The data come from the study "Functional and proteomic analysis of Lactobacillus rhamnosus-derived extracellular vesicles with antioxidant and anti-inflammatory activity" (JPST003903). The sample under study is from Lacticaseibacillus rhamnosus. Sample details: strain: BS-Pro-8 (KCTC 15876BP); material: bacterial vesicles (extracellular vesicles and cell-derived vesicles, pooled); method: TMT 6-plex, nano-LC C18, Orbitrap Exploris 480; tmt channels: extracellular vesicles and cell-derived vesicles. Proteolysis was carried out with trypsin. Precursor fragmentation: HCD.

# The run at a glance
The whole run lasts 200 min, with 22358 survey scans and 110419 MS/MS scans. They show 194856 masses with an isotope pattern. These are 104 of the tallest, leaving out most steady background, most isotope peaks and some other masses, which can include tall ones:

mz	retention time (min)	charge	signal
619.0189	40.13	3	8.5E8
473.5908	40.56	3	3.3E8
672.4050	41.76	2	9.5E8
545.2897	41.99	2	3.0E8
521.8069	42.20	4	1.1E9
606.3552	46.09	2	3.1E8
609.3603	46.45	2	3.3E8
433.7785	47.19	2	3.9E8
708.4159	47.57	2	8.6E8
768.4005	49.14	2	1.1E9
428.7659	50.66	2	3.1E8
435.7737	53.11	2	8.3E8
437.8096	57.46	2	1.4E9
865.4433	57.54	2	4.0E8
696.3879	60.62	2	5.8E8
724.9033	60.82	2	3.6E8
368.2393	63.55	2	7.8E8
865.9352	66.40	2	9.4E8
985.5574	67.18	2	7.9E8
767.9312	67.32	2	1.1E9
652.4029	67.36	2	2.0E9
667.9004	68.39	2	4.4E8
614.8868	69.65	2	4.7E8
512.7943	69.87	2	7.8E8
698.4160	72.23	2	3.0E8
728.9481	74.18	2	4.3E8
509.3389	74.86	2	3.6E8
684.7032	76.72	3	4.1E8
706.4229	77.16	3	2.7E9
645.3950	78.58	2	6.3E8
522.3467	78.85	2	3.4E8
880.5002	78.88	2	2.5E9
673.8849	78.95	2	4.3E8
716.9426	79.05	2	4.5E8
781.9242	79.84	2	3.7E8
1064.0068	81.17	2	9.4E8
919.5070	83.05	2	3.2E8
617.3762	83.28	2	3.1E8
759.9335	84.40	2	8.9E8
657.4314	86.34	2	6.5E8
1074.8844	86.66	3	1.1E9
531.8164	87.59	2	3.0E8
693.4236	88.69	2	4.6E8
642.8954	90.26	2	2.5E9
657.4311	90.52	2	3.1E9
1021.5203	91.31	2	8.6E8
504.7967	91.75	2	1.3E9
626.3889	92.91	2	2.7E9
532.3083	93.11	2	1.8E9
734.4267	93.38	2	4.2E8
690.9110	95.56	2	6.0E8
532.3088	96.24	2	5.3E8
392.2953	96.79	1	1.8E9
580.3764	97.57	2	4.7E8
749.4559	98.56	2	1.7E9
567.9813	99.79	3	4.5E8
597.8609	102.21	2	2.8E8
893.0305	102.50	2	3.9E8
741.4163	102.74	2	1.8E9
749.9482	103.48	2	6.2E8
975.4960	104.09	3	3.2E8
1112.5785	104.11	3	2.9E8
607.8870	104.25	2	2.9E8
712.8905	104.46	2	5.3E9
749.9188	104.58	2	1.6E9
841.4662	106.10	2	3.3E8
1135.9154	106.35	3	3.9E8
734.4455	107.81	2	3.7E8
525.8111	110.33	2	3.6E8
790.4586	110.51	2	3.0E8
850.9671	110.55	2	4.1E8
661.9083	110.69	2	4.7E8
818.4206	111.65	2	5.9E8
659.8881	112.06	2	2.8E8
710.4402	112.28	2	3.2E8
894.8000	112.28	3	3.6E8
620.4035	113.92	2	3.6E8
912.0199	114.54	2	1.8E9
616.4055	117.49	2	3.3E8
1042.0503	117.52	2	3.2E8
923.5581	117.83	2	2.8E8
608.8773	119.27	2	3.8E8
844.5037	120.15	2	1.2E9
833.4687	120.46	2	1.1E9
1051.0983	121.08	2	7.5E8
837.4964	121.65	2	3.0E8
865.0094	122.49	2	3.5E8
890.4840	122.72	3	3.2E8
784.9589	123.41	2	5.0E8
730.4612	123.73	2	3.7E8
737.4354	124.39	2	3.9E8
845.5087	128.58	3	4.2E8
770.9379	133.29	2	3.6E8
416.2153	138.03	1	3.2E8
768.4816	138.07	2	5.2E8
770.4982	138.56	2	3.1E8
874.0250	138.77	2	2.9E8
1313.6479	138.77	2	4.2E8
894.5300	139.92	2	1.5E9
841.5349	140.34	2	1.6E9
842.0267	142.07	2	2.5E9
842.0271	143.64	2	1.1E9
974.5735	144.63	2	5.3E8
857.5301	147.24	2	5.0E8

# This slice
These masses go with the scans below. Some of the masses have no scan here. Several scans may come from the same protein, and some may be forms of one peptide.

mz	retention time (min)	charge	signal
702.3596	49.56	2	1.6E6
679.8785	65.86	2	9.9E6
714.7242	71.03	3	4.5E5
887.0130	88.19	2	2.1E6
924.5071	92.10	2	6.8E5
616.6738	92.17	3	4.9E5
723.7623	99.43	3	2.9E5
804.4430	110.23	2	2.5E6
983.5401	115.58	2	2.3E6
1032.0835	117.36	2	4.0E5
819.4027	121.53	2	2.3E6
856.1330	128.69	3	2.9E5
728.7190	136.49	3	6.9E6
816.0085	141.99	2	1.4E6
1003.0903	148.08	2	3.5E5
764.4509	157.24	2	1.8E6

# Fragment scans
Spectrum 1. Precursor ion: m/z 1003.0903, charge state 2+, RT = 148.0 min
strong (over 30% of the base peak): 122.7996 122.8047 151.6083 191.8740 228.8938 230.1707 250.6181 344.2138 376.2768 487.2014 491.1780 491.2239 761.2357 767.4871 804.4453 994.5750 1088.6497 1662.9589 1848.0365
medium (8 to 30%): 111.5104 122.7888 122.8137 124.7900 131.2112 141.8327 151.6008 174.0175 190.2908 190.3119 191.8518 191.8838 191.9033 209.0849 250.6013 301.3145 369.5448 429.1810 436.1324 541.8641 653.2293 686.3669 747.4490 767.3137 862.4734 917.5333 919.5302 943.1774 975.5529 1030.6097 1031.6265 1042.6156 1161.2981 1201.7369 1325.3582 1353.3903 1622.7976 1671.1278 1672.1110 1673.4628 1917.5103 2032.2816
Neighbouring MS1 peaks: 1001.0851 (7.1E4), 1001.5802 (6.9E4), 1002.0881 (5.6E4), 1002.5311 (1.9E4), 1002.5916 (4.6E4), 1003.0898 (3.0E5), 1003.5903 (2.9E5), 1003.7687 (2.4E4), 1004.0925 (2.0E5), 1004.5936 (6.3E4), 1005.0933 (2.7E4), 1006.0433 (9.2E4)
ID: [+229.1629]-NPYSLILLDEIEK[+229.1629]
Match confidence: very high
Peak labels:
230.1707 whole tag
344.2138 b(1)+
376.2768 y(1)+
487.2014 DEIE internal
747.4490 y(4)+
804.4453 b(5)+
862.4734 y(5)+
917.5333 b(6)+
975.5529 y(6)+
994.5750 precursor-NH3++
1030.6097 b(7)+
1088.6497 y(7)+
1201.7369 y(8)+

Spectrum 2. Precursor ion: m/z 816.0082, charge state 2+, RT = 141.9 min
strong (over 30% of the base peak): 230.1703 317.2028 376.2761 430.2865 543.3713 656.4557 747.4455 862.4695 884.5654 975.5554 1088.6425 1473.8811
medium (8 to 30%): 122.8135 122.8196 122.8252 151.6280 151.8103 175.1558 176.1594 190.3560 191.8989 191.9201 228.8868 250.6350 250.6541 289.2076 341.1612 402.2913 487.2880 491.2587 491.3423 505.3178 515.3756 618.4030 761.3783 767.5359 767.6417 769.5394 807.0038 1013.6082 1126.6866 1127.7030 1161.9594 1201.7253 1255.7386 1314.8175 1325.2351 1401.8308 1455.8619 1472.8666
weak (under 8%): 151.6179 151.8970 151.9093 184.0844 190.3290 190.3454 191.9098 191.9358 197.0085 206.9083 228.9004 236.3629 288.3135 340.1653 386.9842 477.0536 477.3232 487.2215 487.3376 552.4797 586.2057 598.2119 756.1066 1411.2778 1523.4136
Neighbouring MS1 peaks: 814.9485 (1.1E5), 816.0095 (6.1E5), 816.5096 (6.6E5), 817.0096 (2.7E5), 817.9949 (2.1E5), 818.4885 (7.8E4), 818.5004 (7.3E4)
Relative to scan 1, the neutral mass is about 374.16 Da lighter. Shared peaks include scan 1's y(1)+, y(4)+, y(5)+, y(6)+, y(7)+ and y(8)+. Shifted by that mass: that scan's b(5)+ to 430.2865 (b(2)+ here), b(6)+ to 543.3713 (b(3)+ here), b(7)+ to 656.4557 (b(4)+ here).
ID: [+229.1629]-SLILLDEIEK[+229.1629]
Match confidence: very high
Peak labels:
230.1703 whole tag
289.2076 a(1)+
317.2028 b(1)+
376.2761 y(1)+
402.2913 a(2)+
430.2865 b(2)+
505.3178 y(2)+
515.3756 a(3)+
543.3713 b(3)+
618.4030 y(3)+
656.4557 b(4)+
747.4455 y(4)+
769.5394 b(5)+
807.0038 precursor-H2O++
862.4695 y(5)+
884.5654 b(6)+
975.5554 y(6)+
1013.6082 b(7)+
1088.6425 y(7)+
1126.6866 b(8)+
1201.7253 y(8)+
1255.7386 b(9)+
1314.8175 y(9)+

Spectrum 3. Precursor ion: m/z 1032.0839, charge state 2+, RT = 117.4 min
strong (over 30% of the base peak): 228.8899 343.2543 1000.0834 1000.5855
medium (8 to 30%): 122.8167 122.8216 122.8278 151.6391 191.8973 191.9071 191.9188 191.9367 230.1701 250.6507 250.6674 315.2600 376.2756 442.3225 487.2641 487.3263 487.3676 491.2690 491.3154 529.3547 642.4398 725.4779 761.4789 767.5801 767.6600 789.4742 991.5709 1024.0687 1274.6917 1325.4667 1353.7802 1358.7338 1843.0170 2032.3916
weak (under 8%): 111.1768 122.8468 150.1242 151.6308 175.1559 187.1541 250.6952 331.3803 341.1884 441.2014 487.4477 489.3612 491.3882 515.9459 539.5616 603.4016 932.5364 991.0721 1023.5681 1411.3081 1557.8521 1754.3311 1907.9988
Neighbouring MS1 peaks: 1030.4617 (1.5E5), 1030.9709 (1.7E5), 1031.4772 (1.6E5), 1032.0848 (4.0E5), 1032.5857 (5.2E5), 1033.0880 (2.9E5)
ID: [+229.1629]-IVSLM[+15.9949]INDTNNNLK[+229.1629]
Match confidence: very high
Peak labels:
230.1701 whole tag
315.2600 a(1)+
343.2543 b(1)+
376.2756 y(1)+
442.3225 b(2)+
489.3612 y(2)+
529.3547 b(3)+
603.4016 y(3)+
642.4398 b(4)+
725.4779 b(5)-CH4SO+
761.4789 a(5)+
789.4742 b(5)+
932.5364 y(6)+
1000.0834 precursor-CH4SO++
1000.5855 precursor-CH4SO++ 13C
1023.5681 precursor-NH3++
1024.0687 precursor-NH3++ 13C
1274.6917 y(9)+
1557.8521 y(12)-CH4SO+

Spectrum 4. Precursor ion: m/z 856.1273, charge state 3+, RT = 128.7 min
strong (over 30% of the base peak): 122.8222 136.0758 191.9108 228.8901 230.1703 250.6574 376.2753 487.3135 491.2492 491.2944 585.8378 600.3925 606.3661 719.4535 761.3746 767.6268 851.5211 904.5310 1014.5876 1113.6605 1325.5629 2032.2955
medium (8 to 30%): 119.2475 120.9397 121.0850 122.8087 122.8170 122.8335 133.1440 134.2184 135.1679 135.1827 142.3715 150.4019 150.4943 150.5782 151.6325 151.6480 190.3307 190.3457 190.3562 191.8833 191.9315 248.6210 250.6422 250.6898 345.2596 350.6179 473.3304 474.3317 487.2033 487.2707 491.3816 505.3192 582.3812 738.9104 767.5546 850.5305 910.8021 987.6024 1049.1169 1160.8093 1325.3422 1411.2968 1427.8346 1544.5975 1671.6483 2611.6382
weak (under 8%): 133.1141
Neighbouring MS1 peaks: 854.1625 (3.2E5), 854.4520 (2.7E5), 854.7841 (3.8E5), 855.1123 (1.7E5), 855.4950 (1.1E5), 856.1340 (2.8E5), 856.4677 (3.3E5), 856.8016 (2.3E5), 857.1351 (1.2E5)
ID: [+229.1629]-LIGSPPGYVGYEEAGQLTEK[+229.1629]
Match confidence: high
Peak labels:
136.0758 imm Y
230.1703 whole tag
376.2753 y(1)+
487.3135 y(2)-H2O+
505.3192 y(2)+
582.3812 b(4)-H2O+
600.3925 b(4)+
606.3661 y(3)+
719.4535 y(4)+
851.5211 b(7)+
904.5310 y(6)+
1014.5876 b(8)+
1113.6605 b(9)+

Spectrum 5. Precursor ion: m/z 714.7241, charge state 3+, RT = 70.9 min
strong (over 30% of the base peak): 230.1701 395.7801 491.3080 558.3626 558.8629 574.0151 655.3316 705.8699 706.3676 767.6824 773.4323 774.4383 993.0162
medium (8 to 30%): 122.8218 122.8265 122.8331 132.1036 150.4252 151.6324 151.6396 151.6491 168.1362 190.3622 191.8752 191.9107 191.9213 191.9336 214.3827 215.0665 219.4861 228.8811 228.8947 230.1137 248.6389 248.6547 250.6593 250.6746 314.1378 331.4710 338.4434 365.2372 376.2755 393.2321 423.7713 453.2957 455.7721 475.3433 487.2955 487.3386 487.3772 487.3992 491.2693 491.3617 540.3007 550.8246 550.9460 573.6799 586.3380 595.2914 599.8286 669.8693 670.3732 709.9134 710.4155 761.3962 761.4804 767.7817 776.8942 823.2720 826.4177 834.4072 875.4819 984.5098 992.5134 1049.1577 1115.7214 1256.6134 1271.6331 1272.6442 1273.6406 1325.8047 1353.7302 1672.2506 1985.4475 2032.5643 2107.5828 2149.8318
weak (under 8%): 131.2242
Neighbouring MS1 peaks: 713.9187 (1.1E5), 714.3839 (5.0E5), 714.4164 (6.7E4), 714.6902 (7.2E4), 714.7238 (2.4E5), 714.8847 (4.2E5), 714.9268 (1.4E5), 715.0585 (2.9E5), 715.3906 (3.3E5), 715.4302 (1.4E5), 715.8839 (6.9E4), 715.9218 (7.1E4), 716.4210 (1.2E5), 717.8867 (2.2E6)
ID: [+229.1629]-YSDEGK[+229.1629]EVADDVK[+229.1629]
Match confidence: high
Peak labels:
230.1701 whole tag
365.2372 a(1)+
376.2755 y(1)+
393.2321 b(1)+
475.3433 y(2)+
595.2914 b(3)+
709.9134 y(9)++
710.4155 y(9)++ 13C
774.4383 y(10)++
776.8942 b(10)++
834.4072 b(11)++

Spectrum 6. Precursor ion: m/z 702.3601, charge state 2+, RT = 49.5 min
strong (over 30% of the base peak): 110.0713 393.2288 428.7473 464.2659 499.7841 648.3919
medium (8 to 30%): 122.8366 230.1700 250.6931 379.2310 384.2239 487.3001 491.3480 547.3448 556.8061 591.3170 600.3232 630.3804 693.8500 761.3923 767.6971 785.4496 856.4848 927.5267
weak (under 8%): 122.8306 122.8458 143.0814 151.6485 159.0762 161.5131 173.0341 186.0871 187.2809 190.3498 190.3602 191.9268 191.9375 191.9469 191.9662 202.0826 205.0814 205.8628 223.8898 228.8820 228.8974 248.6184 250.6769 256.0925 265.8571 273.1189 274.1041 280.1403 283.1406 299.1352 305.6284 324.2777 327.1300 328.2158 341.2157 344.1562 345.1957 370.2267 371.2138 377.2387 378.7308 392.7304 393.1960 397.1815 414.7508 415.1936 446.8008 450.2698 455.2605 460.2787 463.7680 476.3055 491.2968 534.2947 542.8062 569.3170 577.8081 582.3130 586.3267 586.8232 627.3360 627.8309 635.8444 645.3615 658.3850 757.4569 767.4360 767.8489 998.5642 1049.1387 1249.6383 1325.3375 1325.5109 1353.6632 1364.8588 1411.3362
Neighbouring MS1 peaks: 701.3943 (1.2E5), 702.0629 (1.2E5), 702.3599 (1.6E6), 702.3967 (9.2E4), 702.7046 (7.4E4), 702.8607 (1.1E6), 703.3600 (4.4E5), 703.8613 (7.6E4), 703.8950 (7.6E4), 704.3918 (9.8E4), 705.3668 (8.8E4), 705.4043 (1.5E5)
ID: [+229.1629]-FVATHAAANSAD
Match confidence: very high
Peak labels:
110.0713 imm H
143.0814 AA internal
159.0762 SA internal
186.0871 AN internal
202.0826 NS internal
205.0814 y(2)+
230.1700 whole tag
273.1189 ANS internal
274.1041 y(3)-H2O+
280.1403 HAA internal
344.1562 AANS internal
377.2387 b(1)+
428.7473 b(6)++
455.2605 b(7)-H2O++
464.2659 b(7)++
476.3055 b(2)+
499.7841 b(8)++
547.3448 b(3)+
556.8061 b(9)++
591.3170 b(10)-H2O++
600.3232 b(10)++
630.3804 b(4)-H2O+
635.8444 b(11)++
648.3919 b(4)+
693.8500 precursor-NH3++
757.4569 a(5)+
767.4360 b(5)-H2O+
785.4496 b(5)+
856.4848 b(6)+
927.5267 b(7)+
998.5642 b(8)+

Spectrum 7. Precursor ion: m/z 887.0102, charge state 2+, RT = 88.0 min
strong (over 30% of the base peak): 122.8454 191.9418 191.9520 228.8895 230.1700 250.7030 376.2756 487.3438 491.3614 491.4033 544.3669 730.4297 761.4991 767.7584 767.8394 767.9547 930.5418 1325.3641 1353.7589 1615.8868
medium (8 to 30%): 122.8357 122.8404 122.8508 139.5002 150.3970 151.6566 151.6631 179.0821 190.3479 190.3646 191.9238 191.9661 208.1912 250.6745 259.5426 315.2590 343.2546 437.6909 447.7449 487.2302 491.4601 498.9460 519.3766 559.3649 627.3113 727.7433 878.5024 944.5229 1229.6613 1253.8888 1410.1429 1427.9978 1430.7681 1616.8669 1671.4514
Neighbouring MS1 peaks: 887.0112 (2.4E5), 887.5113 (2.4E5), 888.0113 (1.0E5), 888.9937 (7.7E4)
ID: [+229.1629]-ISNGEITVGEPAK[+229.1629]
Match confidence: moderate
Peak labels:
230.1700 whole tag
315.2590 a(1)+
343.2546 b(1)+
376.2756 y(1)+
544.3669 y(3)+
730.4297 y(5)+
878.5024 precursor-NH3++
930.5418 y(7)+
944.5229 b(7)+
1229.6613 b(10)+
1430.7681 y(12)+

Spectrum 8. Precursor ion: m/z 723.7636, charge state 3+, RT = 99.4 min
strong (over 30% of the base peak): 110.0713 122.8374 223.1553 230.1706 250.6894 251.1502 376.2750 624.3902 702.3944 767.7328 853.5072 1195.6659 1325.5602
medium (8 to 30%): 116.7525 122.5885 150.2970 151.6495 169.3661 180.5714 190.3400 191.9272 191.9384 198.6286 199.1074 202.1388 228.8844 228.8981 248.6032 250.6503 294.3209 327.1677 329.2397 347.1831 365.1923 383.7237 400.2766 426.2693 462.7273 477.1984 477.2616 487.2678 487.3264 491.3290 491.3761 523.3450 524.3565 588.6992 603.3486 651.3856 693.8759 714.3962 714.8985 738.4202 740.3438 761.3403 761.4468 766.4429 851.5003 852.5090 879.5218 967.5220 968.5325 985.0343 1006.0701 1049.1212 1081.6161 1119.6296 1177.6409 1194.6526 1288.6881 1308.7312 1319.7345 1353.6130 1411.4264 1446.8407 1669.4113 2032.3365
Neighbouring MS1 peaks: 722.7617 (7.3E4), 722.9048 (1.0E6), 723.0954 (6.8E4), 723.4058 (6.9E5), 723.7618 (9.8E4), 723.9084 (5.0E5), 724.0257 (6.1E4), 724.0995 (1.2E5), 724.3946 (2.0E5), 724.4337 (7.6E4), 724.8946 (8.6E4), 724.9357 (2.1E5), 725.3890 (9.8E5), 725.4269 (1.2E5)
ID: [+229.1629]-ALHASGIPATGLISSSTK[+229.1629]
Match confidence: moderate
Peak labels:
110.0713 imm H
230.1706 whole tag
376.2750 y(1)+
383.7237 b(6)++
603.3486 b(11)++
651.3856 y(4)+
738.4202 y(5)+
766.4429 b(6)+
851.5003 y(6)+
879.5218 b(7)+

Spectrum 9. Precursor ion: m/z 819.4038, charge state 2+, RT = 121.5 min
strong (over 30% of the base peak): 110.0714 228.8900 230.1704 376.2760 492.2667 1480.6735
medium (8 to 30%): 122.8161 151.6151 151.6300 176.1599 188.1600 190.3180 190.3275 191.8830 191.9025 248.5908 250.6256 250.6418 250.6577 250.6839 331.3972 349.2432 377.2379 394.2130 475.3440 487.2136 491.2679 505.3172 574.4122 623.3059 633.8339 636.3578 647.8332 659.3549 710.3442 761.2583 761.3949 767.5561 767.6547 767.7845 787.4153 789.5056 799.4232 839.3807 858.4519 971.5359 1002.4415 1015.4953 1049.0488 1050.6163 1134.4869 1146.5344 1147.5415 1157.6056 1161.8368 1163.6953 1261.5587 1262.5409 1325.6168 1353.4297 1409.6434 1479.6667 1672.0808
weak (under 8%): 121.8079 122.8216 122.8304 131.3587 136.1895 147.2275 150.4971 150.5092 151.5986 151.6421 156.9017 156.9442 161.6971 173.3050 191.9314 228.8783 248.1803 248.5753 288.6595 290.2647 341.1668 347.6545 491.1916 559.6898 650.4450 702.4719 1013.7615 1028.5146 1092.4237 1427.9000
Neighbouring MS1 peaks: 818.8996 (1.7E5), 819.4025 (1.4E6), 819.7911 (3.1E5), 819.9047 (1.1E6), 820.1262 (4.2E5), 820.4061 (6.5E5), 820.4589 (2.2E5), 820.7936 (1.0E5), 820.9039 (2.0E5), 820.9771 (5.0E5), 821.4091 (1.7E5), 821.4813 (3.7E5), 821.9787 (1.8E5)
ID: [+229.1629]-FDMSEYMEK[+229.1629]
Match confidence: very high
Peak labels:
230.1704 whole tag
349.2432 a(1)+
376.2760 y(1)+
377.2379 b(1)+
492.2667 b(2)+
505.3172 y(2)+
623.3059 b(3)+
636.3578 y(3)+
710.3442 b(4)+
799.4232 y(4)+
839.3807 b(5)+
1002.4415 b(6)+
1015.4953 y(6)+
1146.5344 y(7)+
1147.5415 y(7)+ 13C
1261.5587 y(8)+
Looks chimeric with: [+229.1629]-LSGGDQALADHLNFSQVVK[+229.1629], charge 3, m/z 819.79; its peaks: y(2)+ 475.3440, y(3)+ 574.4122, b(5)+ 659.3549, y(4)+ 702.4719, b(6)+ 787.4153, y(5)+ 789.5056, b(7)+ 858.4519, b(8)+ 971.5359, y(7)+ 1050.6163, b(10)+ 1157.6056, y(8)+ 1163.6953

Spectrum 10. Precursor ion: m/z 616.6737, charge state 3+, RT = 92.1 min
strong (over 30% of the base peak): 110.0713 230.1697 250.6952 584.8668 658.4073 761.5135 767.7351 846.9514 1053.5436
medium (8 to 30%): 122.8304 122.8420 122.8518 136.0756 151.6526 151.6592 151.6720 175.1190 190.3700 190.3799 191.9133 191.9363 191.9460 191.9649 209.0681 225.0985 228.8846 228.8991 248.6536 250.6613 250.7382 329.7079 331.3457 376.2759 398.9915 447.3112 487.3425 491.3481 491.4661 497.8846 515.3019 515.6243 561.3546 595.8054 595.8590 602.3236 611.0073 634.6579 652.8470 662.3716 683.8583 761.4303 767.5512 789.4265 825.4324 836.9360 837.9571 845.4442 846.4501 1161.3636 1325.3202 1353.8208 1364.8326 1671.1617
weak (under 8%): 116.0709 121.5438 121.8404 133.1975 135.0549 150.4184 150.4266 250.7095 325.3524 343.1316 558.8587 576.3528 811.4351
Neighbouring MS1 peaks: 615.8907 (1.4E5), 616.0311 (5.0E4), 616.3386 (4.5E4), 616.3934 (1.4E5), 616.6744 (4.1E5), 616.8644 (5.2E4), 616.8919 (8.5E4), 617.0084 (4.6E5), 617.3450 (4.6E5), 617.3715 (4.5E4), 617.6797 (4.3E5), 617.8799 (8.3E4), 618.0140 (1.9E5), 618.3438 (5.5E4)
ID: [+229.1629]-VADFYLDHPNAK[+229.1629]
Match confidence: very high
Peak labels:
110.0713 imm H
136.0756 imm Y
230.1697 whole tag
329.7079 y(4)++
376.2759 y(1)+
447.3112 y(2)+
515.3019 b(3)+
561.3546 y(3)+
595.8054 b(8)++
658.4073 y(4)+
662.3716 b(4)+
825.4324 b(5)+
1053.5436 b(7)+

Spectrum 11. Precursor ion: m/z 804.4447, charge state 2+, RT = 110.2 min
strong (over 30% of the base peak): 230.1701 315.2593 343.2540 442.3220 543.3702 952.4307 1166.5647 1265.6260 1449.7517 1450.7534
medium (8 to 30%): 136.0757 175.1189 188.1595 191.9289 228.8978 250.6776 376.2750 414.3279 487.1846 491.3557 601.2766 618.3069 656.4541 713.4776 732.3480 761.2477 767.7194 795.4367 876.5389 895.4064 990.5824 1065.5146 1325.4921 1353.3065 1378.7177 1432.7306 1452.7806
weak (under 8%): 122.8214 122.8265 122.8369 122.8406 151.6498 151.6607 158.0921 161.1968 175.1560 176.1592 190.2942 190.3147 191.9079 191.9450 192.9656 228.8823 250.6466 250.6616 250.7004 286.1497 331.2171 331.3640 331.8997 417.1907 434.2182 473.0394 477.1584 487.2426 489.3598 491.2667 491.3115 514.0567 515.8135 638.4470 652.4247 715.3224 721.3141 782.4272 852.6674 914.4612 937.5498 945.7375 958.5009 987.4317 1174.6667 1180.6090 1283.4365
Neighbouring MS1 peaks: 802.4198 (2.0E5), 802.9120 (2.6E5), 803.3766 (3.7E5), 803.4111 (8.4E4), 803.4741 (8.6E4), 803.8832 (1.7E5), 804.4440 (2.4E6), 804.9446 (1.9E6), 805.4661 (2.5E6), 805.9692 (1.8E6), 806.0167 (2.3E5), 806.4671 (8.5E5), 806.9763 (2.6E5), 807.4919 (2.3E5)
ID: [+229.1629]-LVTLGYNPSMGAR
Match confidence: very high
Peak labels:
136.0757 imm Y
158.0921 y(1)-NH3+
175.1189 y(1)+
230.1701 whole tag
286.1497 y(3)-NH3+
315.2593 a(1)+
343.2540 b(1)+
414.3279 a(2)+
417.1907 y(4)-NH3+
434.2182 y(4)+
442.3220 b(2)+
543.3702 b(3)+
601.2766 y(6)-NH3+
618.3069 y(6)+
638.4470 b(4)-H2O+
656.4541 b(4)+
713.4776 b(5)+
715.3224 y(7)-NH3+
732.3480 y(7)+
795.4367 precursor-H2O++
876.5389 b(6)+
895.4064 y(8)+
952.4307 y(9)+
990.5824 b(7)+
1065.5146 y(10)+
1166.5647 y(11)+
1174.6667 b(9)+
1265.6260 y(12)+

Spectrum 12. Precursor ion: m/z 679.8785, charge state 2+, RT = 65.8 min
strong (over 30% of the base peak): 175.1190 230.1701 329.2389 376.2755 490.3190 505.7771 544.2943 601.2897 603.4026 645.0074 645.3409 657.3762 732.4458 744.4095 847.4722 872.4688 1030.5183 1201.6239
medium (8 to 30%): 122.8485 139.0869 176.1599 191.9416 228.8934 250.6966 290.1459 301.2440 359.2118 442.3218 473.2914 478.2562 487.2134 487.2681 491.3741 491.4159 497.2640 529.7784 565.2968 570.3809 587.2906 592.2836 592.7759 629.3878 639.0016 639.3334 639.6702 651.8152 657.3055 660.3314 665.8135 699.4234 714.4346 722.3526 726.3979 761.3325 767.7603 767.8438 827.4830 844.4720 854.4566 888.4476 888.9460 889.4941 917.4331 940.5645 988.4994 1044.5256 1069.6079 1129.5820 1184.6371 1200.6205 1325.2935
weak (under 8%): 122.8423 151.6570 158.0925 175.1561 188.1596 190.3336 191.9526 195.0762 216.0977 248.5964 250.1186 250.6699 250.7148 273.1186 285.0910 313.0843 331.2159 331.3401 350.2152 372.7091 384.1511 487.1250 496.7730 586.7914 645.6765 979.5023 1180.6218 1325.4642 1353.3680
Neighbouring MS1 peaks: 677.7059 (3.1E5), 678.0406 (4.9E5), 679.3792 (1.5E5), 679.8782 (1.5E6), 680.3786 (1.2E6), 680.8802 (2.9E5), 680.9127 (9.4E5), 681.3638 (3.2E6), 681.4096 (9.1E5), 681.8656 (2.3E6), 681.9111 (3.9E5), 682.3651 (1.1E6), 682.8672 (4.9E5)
ID: [+229.1629]-VIQEQIEDR
Match confidence: very high
Peak labels:
158.0925 y(1)-NH3+
175.1190 y(1)+
230.1701 whole tag
273.1186 y(2)-NH3+
290.1459 y(2)+
301.2440 a(1)+
329.2389 b(1)+
442.3218 b(2)+
570.3809 b(3)+
660.3314 y(5)+
699.4234 b(4)+
827.4830 b(5)+
917.4331 y(7)+
940.5645 b(6)+
1030.5183 y(8)+
1069.6079 b(7)+
1184.6371 b(8)+

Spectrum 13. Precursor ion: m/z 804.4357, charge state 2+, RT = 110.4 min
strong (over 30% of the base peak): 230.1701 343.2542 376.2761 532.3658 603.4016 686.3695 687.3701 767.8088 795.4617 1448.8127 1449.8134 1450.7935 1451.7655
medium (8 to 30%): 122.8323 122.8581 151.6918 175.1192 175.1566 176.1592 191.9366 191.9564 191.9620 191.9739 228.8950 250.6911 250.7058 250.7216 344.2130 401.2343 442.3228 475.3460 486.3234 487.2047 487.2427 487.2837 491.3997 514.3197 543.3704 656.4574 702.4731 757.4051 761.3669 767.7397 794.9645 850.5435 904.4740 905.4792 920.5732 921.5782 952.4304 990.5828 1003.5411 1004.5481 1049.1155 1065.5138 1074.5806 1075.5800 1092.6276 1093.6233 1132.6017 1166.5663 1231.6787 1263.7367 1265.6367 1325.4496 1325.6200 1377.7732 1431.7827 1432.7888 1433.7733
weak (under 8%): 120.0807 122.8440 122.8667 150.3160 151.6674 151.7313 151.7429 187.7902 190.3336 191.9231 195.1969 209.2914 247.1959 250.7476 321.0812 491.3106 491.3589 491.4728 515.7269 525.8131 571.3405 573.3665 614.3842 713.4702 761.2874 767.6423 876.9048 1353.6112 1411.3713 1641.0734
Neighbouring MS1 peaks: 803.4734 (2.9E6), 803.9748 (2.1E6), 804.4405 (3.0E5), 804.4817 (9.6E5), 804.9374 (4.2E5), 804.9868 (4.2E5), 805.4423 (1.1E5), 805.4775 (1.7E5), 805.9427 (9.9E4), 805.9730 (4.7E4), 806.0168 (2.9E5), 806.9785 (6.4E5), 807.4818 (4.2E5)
The same precursor as scan 11 and at about the same time. The peaks in common include that scan's b(4)+, b(5)+, b(7)+, y(1)+, y(9)+, y(10)+, y(11)+ and y(12)+.
ID: [+229.1629]-LVTLGYNPSMGAR
Match confidence: moderate
Peak labels:
175.1192 y(1)+
230.1701 whole tag
343.2542 b(1)+
442.3228 b(2)+
543.3704 b(3)+
656.4574 b(4)+
713.4702 b(5)+
952.4304 y(9)+
990.5828 b(7)+
1065.5138 y(10)+
1166.5663 y(11)+
1265.6367 y(12)+
1433.7733 b(12)+

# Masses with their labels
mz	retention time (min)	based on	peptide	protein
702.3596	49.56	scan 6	[+229.1629]-FVATHAAANSAD	PTS glucitol transporter subunit IIA (A0A0E3CQ74)
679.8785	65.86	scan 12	[+229.1629]-VIQEQIEDR	ATP-dependent Clp protease ATP-binding subunit (A0AAX0K2U1)
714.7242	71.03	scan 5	[+229.1629]-YSDEGK[+229.1629]EVADDVK[+229.1629]	PTS glucitol transporter subunit IIA (A0A0E3CQ74)
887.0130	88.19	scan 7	[+229.1629]-ISNGEITVGEPAK[+229.1629] (uncertain)	ATP-dependent Clp protease ATP-binding subunit (A0AAX0K2U1), if the peptide is right
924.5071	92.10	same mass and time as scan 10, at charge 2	[+229.1629]-VADFYLDHPNAK[+229.1629]	ATP-dependent Clp protease ATP-binding subunit (A0AAX0K2U1)
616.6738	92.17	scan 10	[+229.1629]-VADFYLDHPNAK[+229.1629]	ATP-dependent Clp protease ATP-binding subunit (A0AAX0K2U1)
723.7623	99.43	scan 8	[+229.1629]-ALHASGIPATGLISSSTK[+229.1629] (uncertain)	PTS glucitol transporter subunit IIA (A0A0E3CQ74), if the peptide is right
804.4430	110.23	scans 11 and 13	[+229.1629]-LVTLGYNPSMGAR	ATP-dependent Clp protease ATP-binding subunit (A0AAX0K2U1)
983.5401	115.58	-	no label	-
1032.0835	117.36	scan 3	[+229.1629]-IVSLM[+15.9949]INDTNNNLK[+229.1629]	ATP-dependent Clp protease ATP-binding subunit (A0AAX0K2U1)
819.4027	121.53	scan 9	[+229.1629]-FDMSEYMEK[+229.1629]	ATP-dependent Clp protease ATP-binding subunit (A0AAX0K2U1)
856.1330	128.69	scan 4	[+229.1629]-LIGSPPGYVGYEEAGQLTEK[+229.1629]	ATP-dependent Clp protease ATP-binding subunit (A0AAX0K2U1)
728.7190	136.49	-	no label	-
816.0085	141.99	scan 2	[+229.1629]-SLILLDEIEK[+229.1629]	ATP-dependent Clp protease ATP-binding subunit (A0AAX0K2U1)
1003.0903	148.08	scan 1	[+229.1629]-NPYSLILLDEIEK[+229.1629]	ATP-dependent Clp protease ATP-binding subunit (A0AAX0K2U1)
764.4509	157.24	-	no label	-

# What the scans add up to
- Scans 1, 2, 3, 4, 9, 10, 11 and 12: 8 peptides of ATP-dependent Clp protease ATP-binding subunit (BWR10_08640, A0AAX0K2U1). These scans cover residues 462-470, 476-495, 499-511, 605-618, 634-646 and 651-671 of its 699 residues. Scans 7 and 13 may belong here too.
- Scans 5 and 6: 2 peptides of PTS glucitol transporter subunit IIA (BWR10_03010, A0A0E3CQ74). These scans cover residues 459-483 of its 483 residues. Scan 8 may belong here too.